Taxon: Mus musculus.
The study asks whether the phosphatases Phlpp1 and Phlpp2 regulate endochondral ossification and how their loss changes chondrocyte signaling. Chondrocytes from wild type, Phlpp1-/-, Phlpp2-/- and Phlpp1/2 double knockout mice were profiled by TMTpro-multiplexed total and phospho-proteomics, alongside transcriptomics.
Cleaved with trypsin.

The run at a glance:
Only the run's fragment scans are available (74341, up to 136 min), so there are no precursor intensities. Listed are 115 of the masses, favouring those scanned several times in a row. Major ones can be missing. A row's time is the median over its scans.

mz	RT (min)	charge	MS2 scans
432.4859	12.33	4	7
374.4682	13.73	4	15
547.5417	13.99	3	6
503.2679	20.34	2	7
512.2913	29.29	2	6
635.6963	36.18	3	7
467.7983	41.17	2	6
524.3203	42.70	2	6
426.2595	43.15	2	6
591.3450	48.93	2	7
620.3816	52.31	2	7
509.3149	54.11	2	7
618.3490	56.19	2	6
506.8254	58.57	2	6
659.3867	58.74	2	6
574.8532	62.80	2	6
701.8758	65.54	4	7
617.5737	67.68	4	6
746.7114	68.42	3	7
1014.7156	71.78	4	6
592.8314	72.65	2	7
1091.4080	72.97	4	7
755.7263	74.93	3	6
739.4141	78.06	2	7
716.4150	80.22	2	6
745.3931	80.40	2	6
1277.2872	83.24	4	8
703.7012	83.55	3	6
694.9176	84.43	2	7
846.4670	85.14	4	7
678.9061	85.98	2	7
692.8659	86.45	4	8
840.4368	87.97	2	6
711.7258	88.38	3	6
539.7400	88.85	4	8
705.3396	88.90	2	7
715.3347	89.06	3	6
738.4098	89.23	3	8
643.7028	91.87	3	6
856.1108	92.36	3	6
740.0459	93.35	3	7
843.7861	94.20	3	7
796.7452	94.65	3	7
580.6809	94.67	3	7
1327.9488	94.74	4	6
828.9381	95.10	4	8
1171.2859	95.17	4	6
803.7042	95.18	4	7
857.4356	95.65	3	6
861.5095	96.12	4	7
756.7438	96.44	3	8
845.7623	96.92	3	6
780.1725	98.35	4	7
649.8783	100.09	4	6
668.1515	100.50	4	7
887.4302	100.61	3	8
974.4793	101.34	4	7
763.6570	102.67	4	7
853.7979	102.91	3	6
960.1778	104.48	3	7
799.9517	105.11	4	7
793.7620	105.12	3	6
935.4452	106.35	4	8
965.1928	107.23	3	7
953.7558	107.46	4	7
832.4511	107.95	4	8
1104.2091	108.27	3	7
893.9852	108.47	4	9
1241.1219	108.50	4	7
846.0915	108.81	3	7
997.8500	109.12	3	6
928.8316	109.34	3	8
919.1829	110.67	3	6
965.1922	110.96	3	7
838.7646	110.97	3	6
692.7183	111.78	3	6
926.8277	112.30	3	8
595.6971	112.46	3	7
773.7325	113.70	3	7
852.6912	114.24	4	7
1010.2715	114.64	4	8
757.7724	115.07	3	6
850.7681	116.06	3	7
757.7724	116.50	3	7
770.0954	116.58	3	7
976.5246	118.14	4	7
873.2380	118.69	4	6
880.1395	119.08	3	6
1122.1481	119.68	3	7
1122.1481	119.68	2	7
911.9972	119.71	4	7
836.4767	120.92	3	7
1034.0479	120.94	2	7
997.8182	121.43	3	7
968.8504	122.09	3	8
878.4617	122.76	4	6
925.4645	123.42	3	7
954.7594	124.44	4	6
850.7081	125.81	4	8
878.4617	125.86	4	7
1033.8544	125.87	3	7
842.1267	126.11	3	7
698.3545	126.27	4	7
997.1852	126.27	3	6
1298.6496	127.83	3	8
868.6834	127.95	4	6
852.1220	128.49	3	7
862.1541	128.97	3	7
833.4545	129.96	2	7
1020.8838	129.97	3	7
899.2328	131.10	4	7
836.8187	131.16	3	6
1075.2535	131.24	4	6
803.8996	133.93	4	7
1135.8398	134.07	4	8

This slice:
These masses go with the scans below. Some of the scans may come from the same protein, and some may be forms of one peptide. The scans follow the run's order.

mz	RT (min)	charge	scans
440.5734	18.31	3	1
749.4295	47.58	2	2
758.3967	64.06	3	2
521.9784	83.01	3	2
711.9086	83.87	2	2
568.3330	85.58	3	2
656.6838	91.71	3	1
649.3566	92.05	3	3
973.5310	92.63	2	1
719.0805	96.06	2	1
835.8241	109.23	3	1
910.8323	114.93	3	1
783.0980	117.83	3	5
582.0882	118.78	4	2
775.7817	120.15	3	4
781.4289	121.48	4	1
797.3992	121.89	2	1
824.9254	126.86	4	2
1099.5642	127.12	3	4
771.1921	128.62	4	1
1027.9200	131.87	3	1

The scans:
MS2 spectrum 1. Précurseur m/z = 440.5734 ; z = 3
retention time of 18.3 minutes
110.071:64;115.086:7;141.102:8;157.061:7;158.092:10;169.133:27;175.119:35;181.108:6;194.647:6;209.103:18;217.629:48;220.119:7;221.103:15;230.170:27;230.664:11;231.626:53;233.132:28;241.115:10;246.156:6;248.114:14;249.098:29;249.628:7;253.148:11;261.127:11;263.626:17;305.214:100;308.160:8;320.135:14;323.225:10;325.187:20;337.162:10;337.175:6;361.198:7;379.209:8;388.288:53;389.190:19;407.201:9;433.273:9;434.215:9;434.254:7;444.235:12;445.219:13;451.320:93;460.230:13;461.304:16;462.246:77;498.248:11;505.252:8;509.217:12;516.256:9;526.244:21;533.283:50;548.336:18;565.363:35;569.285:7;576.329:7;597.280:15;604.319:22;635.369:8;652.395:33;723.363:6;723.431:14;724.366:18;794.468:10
Peptide: M[+15.9949]LQHAASNK[+304.2071]
ID confidence: confident
Source protein: Ras GTPase-activating-like protein IQGAP1 (Iqgap1, Q9JKF1)
Peak annotations:
whole tag	305.214
y1+	451.320
b4-CH4SO+	462.246
immonium H	110.071
b5-CH4SO+	533.283
y2+	565.363
y3+	652.395
a2+	233.132
b6-CH4SO+	604.319
b4+	526.244
b3-CH4SO+	325.187
y2-NH3+	548.336
b4++	263.626
b5+	597.280
y4+	723.431
b4-NH3+	509.217
b2+	261.127
a4+	498.248
y5+	794.468
internal QHA	337.162
internal LQH	379.209
y3-NH3+	635.369
a5+	569.285

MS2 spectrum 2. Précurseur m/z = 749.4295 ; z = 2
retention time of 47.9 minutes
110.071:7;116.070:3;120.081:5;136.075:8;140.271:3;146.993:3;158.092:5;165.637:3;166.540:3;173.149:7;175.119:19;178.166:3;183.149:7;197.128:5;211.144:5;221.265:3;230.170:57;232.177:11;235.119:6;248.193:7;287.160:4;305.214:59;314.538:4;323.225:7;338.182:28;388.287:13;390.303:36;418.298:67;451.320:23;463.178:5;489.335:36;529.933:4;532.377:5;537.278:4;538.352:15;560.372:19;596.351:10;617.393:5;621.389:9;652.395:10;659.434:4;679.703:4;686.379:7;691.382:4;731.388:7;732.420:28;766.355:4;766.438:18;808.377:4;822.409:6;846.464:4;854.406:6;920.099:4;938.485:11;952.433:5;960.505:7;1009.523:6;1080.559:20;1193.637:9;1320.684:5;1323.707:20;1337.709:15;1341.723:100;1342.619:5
Peptide: [+304.2071]-LAAGDNNSK[+304.2071]
ID confidence: confident
Source protein: Ras GTPase-activating-like protein IQGAP1 (Iqgap1, Q9JKF1)
Peak annotations:
b1+	418.298
whole tag	305.214
b2+	489.335
a1+	390.303
b5+	732.420
y1+	451.320
y8+	1080.559
b3+	560.372
y4+	766.438
y2+	538.352
y6+	938.485
y3+	652.395
b7+	960.505
y7+	1009.523
b4+	617.393
a3+	532.377
b6+	846.464

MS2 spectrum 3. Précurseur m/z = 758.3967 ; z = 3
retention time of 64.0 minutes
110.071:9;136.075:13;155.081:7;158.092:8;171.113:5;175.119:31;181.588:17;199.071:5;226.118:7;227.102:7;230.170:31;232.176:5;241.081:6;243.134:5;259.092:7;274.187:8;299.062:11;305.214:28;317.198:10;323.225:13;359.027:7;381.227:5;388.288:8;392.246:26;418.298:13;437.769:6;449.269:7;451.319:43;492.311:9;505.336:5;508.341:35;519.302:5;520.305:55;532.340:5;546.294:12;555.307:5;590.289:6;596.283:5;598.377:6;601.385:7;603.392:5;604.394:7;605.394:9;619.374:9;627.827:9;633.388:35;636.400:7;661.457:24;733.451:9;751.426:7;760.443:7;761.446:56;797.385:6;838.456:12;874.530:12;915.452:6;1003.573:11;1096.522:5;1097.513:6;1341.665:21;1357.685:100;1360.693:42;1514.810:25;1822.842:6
Peptide: [+304.2071]-SGALQIESSEESDQGK[+304.2071]
ID confidence: confident
Source protein: Receptor-type tyrosine-protein phosphatase F (Ptprf, A2A8L5)
Peak annotations:
b5+	761.446
b3+	520.305
y1+	451.319
y2+	508.341
b4+	633.388
whole tag	305.214
b1+	392.246
y5+	838.456
b6+	874.530
b7+	1003.573
a4+	605.394
a3+	492.311
y3-NH3+	619.374
a5+	733.451
b2+	449.269
y3+	636.400
y4+	751.426

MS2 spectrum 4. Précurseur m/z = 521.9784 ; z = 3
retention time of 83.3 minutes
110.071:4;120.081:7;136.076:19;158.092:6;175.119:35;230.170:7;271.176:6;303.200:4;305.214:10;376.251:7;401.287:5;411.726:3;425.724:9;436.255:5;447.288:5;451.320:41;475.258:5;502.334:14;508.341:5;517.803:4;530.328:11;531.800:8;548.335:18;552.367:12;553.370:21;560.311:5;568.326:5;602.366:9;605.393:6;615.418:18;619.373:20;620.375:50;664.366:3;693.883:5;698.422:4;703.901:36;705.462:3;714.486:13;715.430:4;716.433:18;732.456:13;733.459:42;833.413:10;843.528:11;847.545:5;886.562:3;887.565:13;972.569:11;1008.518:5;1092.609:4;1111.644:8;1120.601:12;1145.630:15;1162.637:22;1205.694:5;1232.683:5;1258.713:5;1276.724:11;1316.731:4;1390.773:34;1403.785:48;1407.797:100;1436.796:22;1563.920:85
Peptide: [+304.2071]-MREEVITLIR
ID confidence: confident
Source protein: Ras GTPase-activating-like protein IQGAP1 (Iqgap1, Q9JKF1)
Peak annotations:
parent+	1563.920
y1+	175.119
y5+	615.418
b7-H2O+	1145.630
y4+	502.334
y6+	714.486
b8+	1276.724
y8+	972.569
y7+	843.528
whole tag	305.214
b4-NH3+	833.413
b4++	425.724
b6++	531.800
y9-NH3+	1111.644
y1-NH3+	158.092
y2-NH3+	271.176
b5++	475.258
y3+	401.287
b1+	436.255
b8-H2O+	1258.713

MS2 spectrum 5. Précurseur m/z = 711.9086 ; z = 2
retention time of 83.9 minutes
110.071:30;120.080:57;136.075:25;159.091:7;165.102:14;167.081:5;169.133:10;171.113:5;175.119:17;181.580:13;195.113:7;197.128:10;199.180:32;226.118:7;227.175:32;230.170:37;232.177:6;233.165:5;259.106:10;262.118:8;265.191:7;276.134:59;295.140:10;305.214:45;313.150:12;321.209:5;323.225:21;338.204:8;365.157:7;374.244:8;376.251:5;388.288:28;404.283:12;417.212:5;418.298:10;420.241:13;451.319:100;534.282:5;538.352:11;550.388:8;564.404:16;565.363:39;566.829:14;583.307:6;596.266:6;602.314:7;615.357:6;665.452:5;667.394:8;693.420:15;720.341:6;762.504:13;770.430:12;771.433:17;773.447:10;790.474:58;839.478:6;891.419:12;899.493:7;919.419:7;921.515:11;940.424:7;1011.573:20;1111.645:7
Peptide: LIFQMPQNK[+304.2071]
ID confidence: confident
Source protein: Ras GTPase-activating-like protein IQGAP1 (Iqgap1, Q9JKF1) (or a close relative)
Peak annotations:
y1+	451.319
y4+	790.474
immonium F	120.080
whole tag	305.214
y2+	565.363
b2+	227.175
a2+	199.180
y3+	693.420
y5+	921.515
y4-NH3+	773.447
b3+	374.244

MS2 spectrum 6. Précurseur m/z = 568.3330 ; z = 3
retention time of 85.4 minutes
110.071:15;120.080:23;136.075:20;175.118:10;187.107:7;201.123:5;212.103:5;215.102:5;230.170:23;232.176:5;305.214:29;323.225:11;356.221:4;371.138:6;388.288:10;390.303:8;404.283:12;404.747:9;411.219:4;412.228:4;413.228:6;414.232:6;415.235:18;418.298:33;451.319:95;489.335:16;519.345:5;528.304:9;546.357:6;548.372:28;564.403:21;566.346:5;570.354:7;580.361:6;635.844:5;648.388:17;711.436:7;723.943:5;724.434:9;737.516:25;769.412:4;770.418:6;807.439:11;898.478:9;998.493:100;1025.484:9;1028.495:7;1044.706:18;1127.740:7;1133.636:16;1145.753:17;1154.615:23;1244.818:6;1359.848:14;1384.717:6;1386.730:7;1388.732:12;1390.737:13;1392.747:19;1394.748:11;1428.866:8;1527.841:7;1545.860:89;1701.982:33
Peptide: [+304.2071]-LTELGTVDPK[+304.2071] + a sodium ion in place of a proton (+21.982 Da) (site open)
ID confidence: fairly confident
Source protein: Ras GTPase-activating-like protein IQGAP1 (Iqgap1, Q9JKF1)
Peak annotations:
y1+	451.319
b1+	418.298
whole tag	305.214
y2+	548.372
b3+	648.388
y7++	528.304
a1+	390.303
b2+	519.345

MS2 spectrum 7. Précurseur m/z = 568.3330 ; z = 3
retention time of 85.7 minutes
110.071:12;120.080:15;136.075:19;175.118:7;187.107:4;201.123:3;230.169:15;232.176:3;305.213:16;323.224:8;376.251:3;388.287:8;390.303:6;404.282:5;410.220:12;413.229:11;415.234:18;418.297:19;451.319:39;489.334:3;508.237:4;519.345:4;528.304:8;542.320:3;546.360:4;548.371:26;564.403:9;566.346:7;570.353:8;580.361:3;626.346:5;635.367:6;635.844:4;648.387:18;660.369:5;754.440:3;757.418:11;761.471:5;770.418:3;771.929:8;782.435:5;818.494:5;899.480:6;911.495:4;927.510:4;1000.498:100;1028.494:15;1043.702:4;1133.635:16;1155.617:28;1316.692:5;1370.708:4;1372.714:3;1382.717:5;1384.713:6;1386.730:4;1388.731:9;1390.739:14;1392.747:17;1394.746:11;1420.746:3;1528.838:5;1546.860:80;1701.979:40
The same precursor as scan 6 and at about the same time. The peaks in common include scan 6's b1+, b2+, b3+, y1+, y2+ and y7++.
Peptide: [+304.2071]-LTELGTVDPK[+304.2071], carrying a sodium ion in place of a proton (+21.982 Da) at an undetermined site
ID confidence: fairly confident
Source protein: Ras GTPase-activating-like protein IQGAP1 (Iqgap1, Q9JKF1)
Peak annotations:
y1+	451.319
b8+	1155.617
y2+	548.371
b1+	418.297
b3+	648.387
whole tag	305.213
y7++	528.304
a1+	390.303
b5+	818.494
b4+	761.471
b2+	519.345

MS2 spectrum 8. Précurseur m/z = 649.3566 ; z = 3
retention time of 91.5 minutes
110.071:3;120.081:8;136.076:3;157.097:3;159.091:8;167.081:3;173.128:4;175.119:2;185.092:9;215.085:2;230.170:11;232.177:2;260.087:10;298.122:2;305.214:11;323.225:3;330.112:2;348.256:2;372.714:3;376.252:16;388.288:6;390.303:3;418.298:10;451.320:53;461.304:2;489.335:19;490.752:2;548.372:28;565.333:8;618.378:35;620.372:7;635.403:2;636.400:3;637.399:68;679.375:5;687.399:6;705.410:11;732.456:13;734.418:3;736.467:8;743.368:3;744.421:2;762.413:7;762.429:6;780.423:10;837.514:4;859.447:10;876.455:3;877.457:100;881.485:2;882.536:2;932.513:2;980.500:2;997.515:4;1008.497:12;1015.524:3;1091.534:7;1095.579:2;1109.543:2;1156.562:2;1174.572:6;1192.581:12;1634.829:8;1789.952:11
Peptide: [+304.2071]-ALESGDMTTVWK[+304.2071]
ID confidence: confident
Source protein: Ras GTPase-activating-like protein IQGAP1 (Iqgap1, Q9JKF1)
Peak annotations:
b6+	877.457
y2+	637.399
y1+	451.320
b3+	618.378
b2+	489.335
b1+	376.252
b9-H2O+	1192.581
b7+	1008.497
whole tag	305.214
b4+	705.410
b6-H2O+	859.447
internal SGD	260.087
immonium W	159.091
y3+	736.467
b8-H2O+	1091.534
y2-NH3+	620.372
b5+	762.429
b4-H2O+	687.399
y4+	837.514
b5-H2O+	744.421
b8+	1109.543
a7+	980.500
a1+	348.256
Likely also present: [+304.2071]-IM[+15.9949]NTFSVVPSPK[+304.2071], charge 3, m/z 648.71; its peaks: y2+ 548.372, b2+ 565.333, y3+ 635.403, b3+ 679.375, y4+ 732.456, b4+ 780.423

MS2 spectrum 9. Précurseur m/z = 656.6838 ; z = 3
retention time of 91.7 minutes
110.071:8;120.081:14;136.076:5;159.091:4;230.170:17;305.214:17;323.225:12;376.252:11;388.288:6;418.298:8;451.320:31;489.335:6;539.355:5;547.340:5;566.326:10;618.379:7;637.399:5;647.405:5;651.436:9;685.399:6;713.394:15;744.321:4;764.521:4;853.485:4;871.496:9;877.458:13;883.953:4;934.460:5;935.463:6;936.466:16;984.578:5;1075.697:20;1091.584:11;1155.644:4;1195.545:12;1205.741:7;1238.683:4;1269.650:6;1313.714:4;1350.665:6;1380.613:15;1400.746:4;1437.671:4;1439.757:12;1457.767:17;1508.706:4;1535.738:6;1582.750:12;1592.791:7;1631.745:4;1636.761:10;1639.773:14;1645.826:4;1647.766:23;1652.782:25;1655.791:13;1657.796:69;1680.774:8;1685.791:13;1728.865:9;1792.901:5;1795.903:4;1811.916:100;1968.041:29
Peptide: no peptide assigned

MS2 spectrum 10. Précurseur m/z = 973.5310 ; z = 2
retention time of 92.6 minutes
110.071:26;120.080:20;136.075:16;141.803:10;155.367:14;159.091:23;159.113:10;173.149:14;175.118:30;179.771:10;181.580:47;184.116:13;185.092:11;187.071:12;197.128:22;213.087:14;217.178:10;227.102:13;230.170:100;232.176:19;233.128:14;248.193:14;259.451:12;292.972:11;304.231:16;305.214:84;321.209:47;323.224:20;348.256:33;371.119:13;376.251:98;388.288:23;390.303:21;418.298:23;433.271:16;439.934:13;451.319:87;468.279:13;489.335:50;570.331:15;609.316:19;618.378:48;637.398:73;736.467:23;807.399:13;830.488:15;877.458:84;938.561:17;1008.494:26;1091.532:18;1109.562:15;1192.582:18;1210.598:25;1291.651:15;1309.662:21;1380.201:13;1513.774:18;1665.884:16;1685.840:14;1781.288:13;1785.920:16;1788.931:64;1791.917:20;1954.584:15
Same neutral mass as scan 8, in a different charge state. Recurring here: scan 8's b1+, b2+, b3+, b6+, b7+, y1+, y2+ and y3+.
Peptide: [+304.2071]-ALESGDMTTVWK[+304.2071]
ID confidence: confident
Source protein: Ras GTPase-activating-like protein IQGAP1 (Iqgap1, Q9JKF1)
Peak annotations:
b1+	376.251
y1+	451.319
b6+	877.458
whole tag	305.214
y2+	637.398
b2+	489.335
b3+	618.378
a1+	348.256
b7+	1008.494
b9+	1210.598
y3+	736.467
immonium W	159.091
b10+	1309.662
b8-H2O+	1091.532
b9-H2O+	1192.582
y5+	938.561
b10-H2O+	1291.651

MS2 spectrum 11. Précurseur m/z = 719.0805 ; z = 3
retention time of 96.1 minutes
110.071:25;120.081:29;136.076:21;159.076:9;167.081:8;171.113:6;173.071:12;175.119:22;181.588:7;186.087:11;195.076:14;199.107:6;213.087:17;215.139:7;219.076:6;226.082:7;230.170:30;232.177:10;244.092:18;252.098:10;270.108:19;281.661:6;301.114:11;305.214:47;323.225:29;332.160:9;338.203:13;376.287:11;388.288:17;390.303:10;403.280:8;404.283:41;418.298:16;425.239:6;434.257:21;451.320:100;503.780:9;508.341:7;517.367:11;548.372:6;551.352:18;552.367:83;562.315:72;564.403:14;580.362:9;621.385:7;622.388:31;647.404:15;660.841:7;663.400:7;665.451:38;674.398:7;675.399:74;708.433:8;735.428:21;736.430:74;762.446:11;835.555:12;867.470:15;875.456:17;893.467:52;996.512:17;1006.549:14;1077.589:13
Peptide: [+304.2071]-EQLW[+31.9898]LANEGLITK[+304.2071]
ID confidence: fairly confident
Source protein: Ras GTPase-activating-like protein IQGAP1 (Iqgap1, Q9JKF1)
Peak annotations:
y1+	451.320
y2+	552.367
b3+	675.399
b2+	562.315
b4+	893.467
whole tag	305.214
y3+	665.451
b1+	434.257
b4-H2O+	875.456
a3+	647.404
b5+	1006.549
b6+	1077.589
y5+	835.555
internal NEG	301.114

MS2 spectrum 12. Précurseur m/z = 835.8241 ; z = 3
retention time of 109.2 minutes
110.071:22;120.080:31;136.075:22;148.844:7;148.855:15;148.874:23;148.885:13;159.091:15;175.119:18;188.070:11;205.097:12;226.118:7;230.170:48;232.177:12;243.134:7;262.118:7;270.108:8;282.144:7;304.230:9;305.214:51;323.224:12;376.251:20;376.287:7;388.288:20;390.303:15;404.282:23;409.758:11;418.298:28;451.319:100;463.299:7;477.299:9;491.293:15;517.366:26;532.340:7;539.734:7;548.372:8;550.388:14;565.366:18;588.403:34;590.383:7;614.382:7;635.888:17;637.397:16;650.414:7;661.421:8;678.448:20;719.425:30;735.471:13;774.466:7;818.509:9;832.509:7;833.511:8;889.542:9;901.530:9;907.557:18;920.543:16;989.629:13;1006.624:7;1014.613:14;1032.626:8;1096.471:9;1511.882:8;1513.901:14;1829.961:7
Peptide: [+304.2071]-VLAFTAVGDGPPSPTIQVK[+304.2071]
ID confidence: confident
Source protein: Receptor-type tyrosine-protein phosphatase F (Ptprf, A2A8L5)
Peak annotations:
y1+	451.319
whole tag	305.214
b3+	588.403
immonium F	120.080
b2+	517.366
b1+	404.282
y3+	678.448
b6+	907.557
y9++	635.888
y2+	550.388
b4+	735.471
y6+	989.629
b6-H2O+	889.542
b5-H2O+	818.509
internal DGP	270.108
y3-NH3+	661.421
b7+	1006.624
internal PPS	282.144
a1+	376.287

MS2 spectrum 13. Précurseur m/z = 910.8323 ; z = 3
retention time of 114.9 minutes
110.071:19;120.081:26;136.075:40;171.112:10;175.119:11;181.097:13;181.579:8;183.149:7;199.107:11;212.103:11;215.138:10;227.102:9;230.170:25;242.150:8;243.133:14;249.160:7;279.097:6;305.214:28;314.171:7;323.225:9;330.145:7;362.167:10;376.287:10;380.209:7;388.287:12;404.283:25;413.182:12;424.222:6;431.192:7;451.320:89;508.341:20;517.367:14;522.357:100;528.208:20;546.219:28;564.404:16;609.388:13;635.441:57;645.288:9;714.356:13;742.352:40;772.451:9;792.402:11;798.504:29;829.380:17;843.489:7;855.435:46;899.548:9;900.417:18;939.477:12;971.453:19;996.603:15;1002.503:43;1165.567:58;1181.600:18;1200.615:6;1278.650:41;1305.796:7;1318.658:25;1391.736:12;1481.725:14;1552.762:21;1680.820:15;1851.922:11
Peptide: LEAYQHLFYLLQTNPTYLAK[+304.2071]
ID confidence: confident
Source protein: Ras GTPase-activating-like protein IQGAP1 (Iqgap1, Q9JKF1)
Peak annotations:
y2+	522.357
y1+	451.320
b9+	1165.567
y3+	635.441
b7+	855.435
b8+	1002.503
b10+	1278.650
immonium Y	136.075
b6+	742.352
y4+	798.504
whole tag	305.214
immonium F	120.081
immonium H	110.071
y6+	996.603
b2+	243.133
a6+	714.356
internal PT-H2O	181.097
b11+	1391.736
internal NP	212.103
internal PT	199.107
internal PT-CO	171.112
a2+	215.138
y5+	899.548
internal LQ	242.150
b3+	314.171
internal LFY	424.222

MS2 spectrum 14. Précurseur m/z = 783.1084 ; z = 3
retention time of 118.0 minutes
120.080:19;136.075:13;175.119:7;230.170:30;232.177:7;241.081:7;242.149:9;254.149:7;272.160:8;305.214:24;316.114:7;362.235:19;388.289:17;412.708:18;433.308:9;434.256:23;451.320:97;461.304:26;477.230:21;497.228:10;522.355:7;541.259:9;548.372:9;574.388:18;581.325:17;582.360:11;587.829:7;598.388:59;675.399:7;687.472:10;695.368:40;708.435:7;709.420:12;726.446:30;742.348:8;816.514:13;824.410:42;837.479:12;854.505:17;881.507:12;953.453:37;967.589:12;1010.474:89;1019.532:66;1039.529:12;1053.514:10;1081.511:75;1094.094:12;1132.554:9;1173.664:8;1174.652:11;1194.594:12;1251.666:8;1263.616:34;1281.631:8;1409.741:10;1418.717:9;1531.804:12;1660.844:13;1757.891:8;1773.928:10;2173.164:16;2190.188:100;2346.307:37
Peptide: none found

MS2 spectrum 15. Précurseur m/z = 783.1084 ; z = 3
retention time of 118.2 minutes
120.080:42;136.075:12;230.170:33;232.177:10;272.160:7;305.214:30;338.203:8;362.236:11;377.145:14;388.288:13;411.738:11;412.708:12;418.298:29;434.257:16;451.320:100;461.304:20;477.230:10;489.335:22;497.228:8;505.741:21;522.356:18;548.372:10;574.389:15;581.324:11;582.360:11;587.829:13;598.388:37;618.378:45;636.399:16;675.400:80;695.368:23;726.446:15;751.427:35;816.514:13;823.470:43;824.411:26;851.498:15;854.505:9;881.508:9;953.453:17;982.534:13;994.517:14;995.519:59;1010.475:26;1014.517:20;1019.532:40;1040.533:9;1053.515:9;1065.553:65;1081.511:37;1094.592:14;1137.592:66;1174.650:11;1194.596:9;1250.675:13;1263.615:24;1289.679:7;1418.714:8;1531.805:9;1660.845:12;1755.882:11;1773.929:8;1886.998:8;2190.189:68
Peptide: unknown

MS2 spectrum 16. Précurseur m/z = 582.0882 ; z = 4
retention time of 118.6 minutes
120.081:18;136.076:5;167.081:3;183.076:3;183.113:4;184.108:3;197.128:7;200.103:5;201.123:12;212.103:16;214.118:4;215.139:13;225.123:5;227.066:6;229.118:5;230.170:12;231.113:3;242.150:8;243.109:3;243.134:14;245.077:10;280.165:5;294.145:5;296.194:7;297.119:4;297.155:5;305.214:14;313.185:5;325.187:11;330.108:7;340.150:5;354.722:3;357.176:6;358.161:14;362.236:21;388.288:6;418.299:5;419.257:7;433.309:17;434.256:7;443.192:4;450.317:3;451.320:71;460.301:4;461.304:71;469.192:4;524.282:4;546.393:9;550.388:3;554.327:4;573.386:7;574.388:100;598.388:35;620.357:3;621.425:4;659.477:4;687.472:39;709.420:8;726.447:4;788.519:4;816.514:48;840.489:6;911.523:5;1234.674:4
Peptide: [+304.2071]-GVLLEIEDLQANQFK[+304.2071]
ID confidence: confident
Source protein: Ras GTPase-activating-like protein IQGAP1 (Iqgap1, Q9JKF1)
Peak annotations:
b3+	574.388
y1+	451.320
b2+	461.304
b5+	816.514
b4+	687.472
y2+	598.388
b1+	362.236
immonium F	120.081
a2+	433.309
whole tag	305.214
internal IED	358.161
internal LE	243.134
internal LE-CO	215.139
internal DL-CO	201.123
internal ED	245.077
a3+	546.393
y3-NH3+	709.420
internal LQ	242.150
internal DLQ	357.176
y4+	840.489
internal ED-H2O	227.066
internal QA	200.103
internal IED-H2O	340.150
internal LQA	313.185
internal DL	229.118
internal LE-H2O	225.123
y5+	911.523
y3+	726.447
a5+	788.519
a4+	659.477
internal NQ	243.109

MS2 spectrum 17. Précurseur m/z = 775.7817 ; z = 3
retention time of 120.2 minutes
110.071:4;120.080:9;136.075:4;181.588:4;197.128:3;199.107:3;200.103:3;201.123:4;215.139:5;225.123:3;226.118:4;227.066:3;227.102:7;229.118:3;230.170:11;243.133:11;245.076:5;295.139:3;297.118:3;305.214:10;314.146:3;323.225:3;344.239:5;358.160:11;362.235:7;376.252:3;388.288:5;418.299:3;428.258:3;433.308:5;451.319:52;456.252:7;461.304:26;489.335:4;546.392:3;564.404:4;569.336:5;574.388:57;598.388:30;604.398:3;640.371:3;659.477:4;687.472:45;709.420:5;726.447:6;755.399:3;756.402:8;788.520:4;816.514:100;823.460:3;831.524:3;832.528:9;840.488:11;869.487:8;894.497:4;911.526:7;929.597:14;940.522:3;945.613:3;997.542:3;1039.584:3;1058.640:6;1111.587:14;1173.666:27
Same neutral mass as scan 16, at another charge, but 2 min later. The peaks in common include scan 16's b3+, b4+, b5+, y1+, y2+, y3+, y4+ and y5+.
Peptide: [+304.2071]-GVLLEIEDLQANQFK[+304.2071]
ID confidence: confident
Source protein: Ras GTPase-activating-like protein IQGAP1 (Iqgap1, Q9JKF1)
Peak annotations:
b5+	816.514
b3+	574.388
y1+	451.319
b4+	687.472
y2+	598.388
b8+	1173.666
b2+	461.304
b6+	929.597
y4+	840.488
internal LE	243.133
internal IED	358.160
whole tag	305.214
immonium F	120.080
b1+	362.235
y5+	911.526
b7+	1058.640
y3+	726.447
y3-NH3+	709.420
a2+	433.308
internal ED	245.076
internal LE-CO	215.139
internal DL-CO	201.123
a4+	659.477
y5-NH3+	894.497
a5+	788.520
a3+	546.392
y6+	1039.584
internal QA	200.103
internal LE-H2O	225.123
internal ED-H2O	227.066
internal QAN	314.146
y4-NH3+	823.460
internal DL	229.118

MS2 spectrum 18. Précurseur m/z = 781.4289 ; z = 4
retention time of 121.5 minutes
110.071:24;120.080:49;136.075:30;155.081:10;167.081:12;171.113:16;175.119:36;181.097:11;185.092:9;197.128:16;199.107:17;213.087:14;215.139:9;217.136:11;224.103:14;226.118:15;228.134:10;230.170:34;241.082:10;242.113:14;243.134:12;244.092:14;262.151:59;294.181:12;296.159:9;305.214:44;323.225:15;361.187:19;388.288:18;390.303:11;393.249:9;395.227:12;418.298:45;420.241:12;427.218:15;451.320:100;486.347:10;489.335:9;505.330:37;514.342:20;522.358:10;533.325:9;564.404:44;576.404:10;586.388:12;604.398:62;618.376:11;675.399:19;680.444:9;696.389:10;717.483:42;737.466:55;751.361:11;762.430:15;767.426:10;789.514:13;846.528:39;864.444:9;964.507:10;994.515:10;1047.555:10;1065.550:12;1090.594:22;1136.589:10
Peptide: [+304.2071]-LSVLEEDQLPSGFPTIDMGPQLK[+304.2071]
ID confidence: fairly confident
Source protein: Receptor-type tyrosine-protein phosphatase F (Ptprf, A2A8L5)
Peak annotations:
y1+	451.320
b3+	604.398
immonium F	120.080
b1+	418.298
whole tag	305.214
y2+	564.404
b4+	717.483
b5+	846.528
b2+	505.330
b7+	1090.594
internal PTID	427.218
internal PSG-H2O	224.103
internal PSG	242.113
y4+	789.514
b3-H2O+	586.388
a1+	390.303
y11-NH3++	767.426
a3+	576.404

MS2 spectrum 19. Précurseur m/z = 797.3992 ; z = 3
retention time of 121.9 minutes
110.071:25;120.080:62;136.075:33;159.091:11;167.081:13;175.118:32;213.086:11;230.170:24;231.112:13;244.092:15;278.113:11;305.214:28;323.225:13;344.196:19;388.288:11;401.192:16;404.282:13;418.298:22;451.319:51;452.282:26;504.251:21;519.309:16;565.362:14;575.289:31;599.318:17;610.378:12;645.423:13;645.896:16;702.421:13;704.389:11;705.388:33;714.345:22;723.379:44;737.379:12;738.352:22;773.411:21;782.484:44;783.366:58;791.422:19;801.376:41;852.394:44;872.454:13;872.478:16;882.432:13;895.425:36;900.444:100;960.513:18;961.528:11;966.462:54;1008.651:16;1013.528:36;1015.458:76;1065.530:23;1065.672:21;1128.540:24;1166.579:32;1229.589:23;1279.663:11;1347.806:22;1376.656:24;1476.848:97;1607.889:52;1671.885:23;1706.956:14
Peptide: [+304.2071]-FM[+15.9949]DSVIFTLYNYASNQR with an M+1 precursor
ID confidence: confident
Source protein: Ras GTPase-activating-like protein IQGAP1 (Iqgap1, Q9JKF1)
Peak annotations:
b5+	900.444
y8+	1015.458
immonium F	120.080
b4-H2O+	783.366
y7+	852.394
b4+	801.376
b6+	1013.528
immonium Y	136.075
y1+	175.118
y5+	575.289
whole tag	305.214
b1+	452.282
y11+	1376.656
y9+	1128.540
y10+	1229.589
b3+	714.345
y6+	738.352
y4+	504.251
b2+	599.318
a5+	872.454
b5-H2O+	882.432
b4-CH4SO+	737.379
internal YN	278.113

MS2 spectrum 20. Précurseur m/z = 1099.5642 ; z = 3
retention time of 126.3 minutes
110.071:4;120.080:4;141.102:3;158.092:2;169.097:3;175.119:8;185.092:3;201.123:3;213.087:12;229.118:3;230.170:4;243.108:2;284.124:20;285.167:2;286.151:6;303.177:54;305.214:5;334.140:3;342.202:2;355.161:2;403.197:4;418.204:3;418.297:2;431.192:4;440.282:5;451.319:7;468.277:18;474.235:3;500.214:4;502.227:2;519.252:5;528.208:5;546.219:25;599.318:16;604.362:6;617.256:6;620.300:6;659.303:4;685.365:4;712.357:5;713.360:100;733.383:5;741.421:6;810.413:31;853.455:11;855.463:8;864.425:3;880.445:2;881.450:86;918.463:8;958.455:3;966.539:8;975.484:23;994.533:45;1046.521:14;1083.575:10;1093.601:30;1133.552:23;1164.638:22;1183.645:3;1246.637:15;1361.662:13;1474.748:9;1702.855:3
Peptide: [+304.2071]-YMNPAIVAPDAFDIIDLSAGGQLTTDQR
ID confidence: confident
Source protein: Ras GTPase-activating-like protein IQGAP1 (Iqgap1, Q9JKF1)
Peak annotations:
b3+	713.360
b5+	881.450
y2+	303.177
b6+	994.533
b4+	810.413
b7+	1093.601
internal PDAFD	546.219
y9+	975.484
y11+	1133.552
b8+	1164.638
internal APD	284.124
b1+	468.277
b2+	599.318
y12+	1246.637
y10+	1046.521
y13+	1361.662
internal PD	213.087
a5+	853.455
y14+	1474.748
y1+	175.119
y8+	918.463
a6+	966.539
y5+	620.300
y2-NH3+	286.151
whole tag	305.214
a1+	440.282
y6+	733.383
y4+	519.252
a3+	685.365
immonium F	120.080
internal PDAFDI	659.303
internal PDAF	431.192
internal DI	229.118
internal PA-CO	141.102
internal LS	201.123
internal PD-CO	185.092
internal DAF	334.140
y9-NH3+	958.455
b5-NH3+	864.425
y3+	418.204
internal PA	169.097
y16+	1702.855
internal DII	342.202
y4-NH3+	502.227
internal APDA	355.161
y2-H2O+	285.167
y1-NH3+	158.092
internal GGQ	243.108

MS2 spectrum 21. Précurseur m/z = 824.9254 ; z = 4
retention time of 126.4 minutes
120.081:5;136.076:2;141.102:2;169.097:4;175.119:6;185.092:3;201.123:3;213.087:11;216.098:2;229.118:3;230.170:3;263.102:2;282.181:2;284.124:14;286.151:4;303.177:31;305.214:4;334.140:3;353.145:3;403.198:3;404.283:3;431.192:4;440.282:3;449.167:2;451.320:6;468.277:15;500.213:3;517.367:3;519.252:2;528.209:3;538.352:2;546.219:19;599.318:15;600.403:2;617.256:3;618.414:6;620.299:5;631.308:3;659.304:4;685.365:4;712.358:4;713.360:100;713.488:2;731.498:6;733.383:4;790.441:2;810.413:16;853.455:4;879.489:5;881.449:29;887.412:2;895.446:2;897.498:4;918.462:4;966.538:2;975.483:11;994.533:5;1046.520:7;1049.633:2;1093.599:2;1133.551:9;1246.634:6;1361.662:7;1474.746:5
The same neutral mass as scan 20, at another charge and at about the same time. The peaks in common include that scan's y6+, y8+, y9+, y10+, y11+, y12+, y13+ and y14+.
Peptide: [+304.2071]-YMNPAIVAPDAFDIIDLSAGGQLTTDQR
ID confidence: confident
Source protein: Ras GTPase-activating-like protein IQGAP1 (Iqgap1, Q9JKF1)
Peak annotations:
b3+	713.360
y2+	303.177
b5+	881.449
internal PDAFD	546.219
b4+	810.413
b2+	599.318
b1+	468.277
internal APD	284.124
internal PD	213.087
y9+	975.483
y11+	1133.551
y10+	1046.520
y13+	1361.662
y1+	175.119
y12+	1246.634
b6+	994.533
y5+	620.299
immonium F	120.081
y14+	1474.746
a5+	853.455
y8+	918.462
y6+	733.383
whole tag	305.214
y2-NH3+	286.151
internal PDAFDI	659.304
a3+	685.365
internal PA	169.097
internal PDAF	431.192
a1+	440.282
internal PD-CO	185.092
internal DAF	334.140
internal LS	201.123
internal DI	229.118
a6+	966.538
internal PA-CO	141.102
immonium Y	136.076
internal FD	263.102
internal SAG	216.098
internal PAI	282.181
b7+	1093.599
internal DAFD	449.167
y4+	519.252

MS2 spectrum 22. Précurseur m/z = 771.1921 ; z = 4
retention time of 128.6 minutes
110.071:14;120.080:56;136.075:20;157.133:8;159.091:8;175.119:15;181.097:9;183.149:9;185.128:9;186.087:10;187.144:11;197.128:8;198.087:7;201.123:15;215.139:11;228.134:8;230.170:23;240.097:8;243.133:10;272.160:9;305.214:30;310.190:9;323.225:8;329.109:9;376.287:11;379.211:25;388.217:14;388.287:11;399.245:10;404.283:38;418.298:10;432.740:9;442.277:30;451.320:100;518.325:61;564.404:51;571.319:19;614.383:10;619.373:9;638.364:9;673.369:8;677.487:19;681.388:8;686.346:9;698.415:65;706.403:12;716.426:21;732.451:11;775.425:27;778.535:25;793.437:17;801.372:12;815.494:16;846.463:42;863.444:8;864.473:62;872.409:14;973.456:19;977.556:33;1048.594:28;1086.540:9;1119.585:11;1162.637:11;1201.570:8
Peptide: [+304.2071]-VNTSSALANISLALEQGC[+57.0215]AVTLLK[+304.2071]
ID confidence: confident
Source protein: Ras GTPase-activating-like protein IQGAP1 (Iqgap1, Q9JKF1)
Peak annotations:
y1+	451.320
b6+	864.473
b2+	518.325
y2+	564.404
b6-H2O+	846.463
b1+	404.283
b7+	977.556
whole tag	305.214
b8+	1048.594
b5-H2O+	775.425
y4+	778.535
y3+	677.487
b5+	793.437
internal IS	201.123
b4+	706.403
b9+	1162.637
a1+	376.287
internal TL-CO	187.144
internal TL	215.139
internal LE	243.133
internal AN	186.087
b3+	619.373
internal SAL	272.160
internal AL	185.128
internal TL-H2O	197.128
internal NI	228.134
internal AL-CO	157.133

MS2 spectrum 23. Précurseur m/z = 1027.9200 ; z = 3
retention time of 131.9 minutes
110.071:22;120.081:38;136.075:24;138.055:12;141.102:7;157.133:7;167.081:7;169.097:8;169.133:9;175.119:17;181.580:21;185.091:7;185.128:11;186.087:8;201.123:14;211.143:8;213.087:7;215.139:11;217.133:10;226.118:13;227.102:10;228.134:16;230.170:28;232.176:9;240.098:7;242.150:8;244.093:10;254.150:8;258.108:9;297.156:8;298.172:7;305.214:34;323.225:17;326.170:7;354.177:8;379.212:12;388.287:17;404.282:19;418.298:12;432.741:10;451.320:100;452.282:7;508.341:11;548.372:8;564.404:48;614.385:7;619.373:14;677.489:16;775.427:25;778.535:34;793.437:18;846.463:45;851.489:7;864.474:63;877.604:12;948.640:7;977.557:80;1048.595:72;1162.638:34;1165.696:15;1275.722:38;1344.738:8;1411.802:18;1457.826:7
The same neutral mass as scan 22, in a different charge state, but 3 min later. Shared peaks include scan 22's b6+, b7+, b8+, b9+, y1+, y2+, y3+ and y4+.
Peptide: [+304.2071]-VNTSSALANISLALEQGC[+57.0215]AVTLLK[+304.2071]
ID confidence: confident
Source protein: Ras GTPase-activating-like protein IQGAP1 (Iqgap1, Q9JKF1)
Peak annotations:
y1+	451.320
b7+	977.557
b8+	1048.595
b6+	864.474
y2+	564.404
b6-H2O+	846.463
b10+	1275.722
b9+	1162.638
y4+	778.535
whole tag	305.214
b5-H2O+	775.427
b1+	404.282
b5+	793.437
y3+	677.489
internal NI	228.134
y8+	1165.696
b3+	619.373
internal IS	201.123
y5+	877.604
internal AL	185.128
internal TL	215.139
internal EQ	258.108
internal AN	186.087
b11-H2O+	1344.738
internal AL-CO	157.133
b12-H2O+	1457.826
y6+	948.640
internal EQ-H2O	240.098

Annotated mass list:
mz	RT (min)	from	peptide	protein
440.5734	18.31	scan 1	M[+15.9949]LQHAASNK[+304.2071]	Iqgap1
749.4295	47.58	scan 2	[+304.2071]-LAAGDNNSK[+304.2071]	Iqgap1
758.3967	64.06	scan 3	[+304.2071]-SGALQIESSEESDQGK[+304.2071]	Ptprf
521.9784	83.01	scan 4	[+304.2071]-MREEVITLIR	Iqgap1
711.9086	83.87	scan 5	LIFQMPQNK[+304.2071]	Iqgap1 (or a close relative)
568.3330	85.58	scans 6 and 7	[+304.2071]-LTELGTVDPK[+304.2071], carrying a sodium ion in place of a proton (+21.982 Da) at an undetermined site	Iqgap1
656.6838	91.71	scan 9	no label	-
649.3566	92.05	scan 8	[+304.2071]-ALESGDMTTVWK[+304.2071]	Iqgap1
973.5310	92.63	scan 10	[+304.2071]-ALESGDMTTVWK[+304.2071]	Iqgap1
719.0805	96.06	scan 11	[+304.2071]-EQLW[+31.9898]LANEGLITK[+304.2071]	Iqgap1
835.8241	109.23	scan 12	[+304.2071]-VLAFTAVGDGPPSPTIQVK[+304.2071]	Ptprf
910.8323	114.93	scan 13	LEAYQHLFYLLQTNPTYLAK[+304.2071]	Iqgap1
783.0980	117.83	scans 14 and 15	no label	-
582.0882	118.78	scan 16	[+304.2071]-GVLLEIEDLQANQFK[+304.2071]	Iqgap1
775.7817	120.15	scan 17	[+304.2071]-GVLLEIEDLQANQFK[+304.2071]	Iqgap1
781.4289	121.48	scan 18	[+304.2071]-LSVLEEDQLPSGFPTIDMGPQLK[+304.2071]	Ptprf
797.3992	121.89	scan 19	[+304.2071]-FM[+15.9949]DSVIFTLYNYASNQR with an M+1 precursor	Iqgap1
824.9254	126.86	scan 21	[+304.2071]-YMNPAIVAPDAFDIIDLSAGGQLTTDQR	Iqgap1
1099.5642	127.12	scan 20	[+304.2071]-YMNPAIVAPDAFDIIDLSAGGQLTTDQR	Iqgap1
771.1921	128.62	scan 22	[+304.2071]-VNTSSALANISLALEQGC[+57.0215]AVTLLK[+304.2071]	Iqgap1
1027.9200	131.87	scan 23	[+304.2071]-VNTSSALANISLALEQGC[+57.0215]AVTLLK[+304.2071]	Iqgap1

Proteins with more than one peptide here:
- Scans 1, 2, 4, 5, 6, 7, 8, 10, 11, 13, 16, 17, 19, 20, 21, 22 and 23: 12 peptides of Ras GTPase-activating-like protein IQGAP1 (Iqgap1, Q9JKF1). These scans cover residues 303-326, 466-477, 676-684, 739-751, 892-901, 969-997, 1001-1017, 1195-1222, 1231-1239, 1466-1475 and 1572-1586 of its 1657 residues. 1 of the peptides could also come from a close relative.
- Scans 3, 12 and 18: 3 peptides of Receptor-type tyrosine-protein phosphatase F (Ptprf, A2A8L5). These scans cover residues 122-144, 189-204 and 488-506 of its 1898 residues.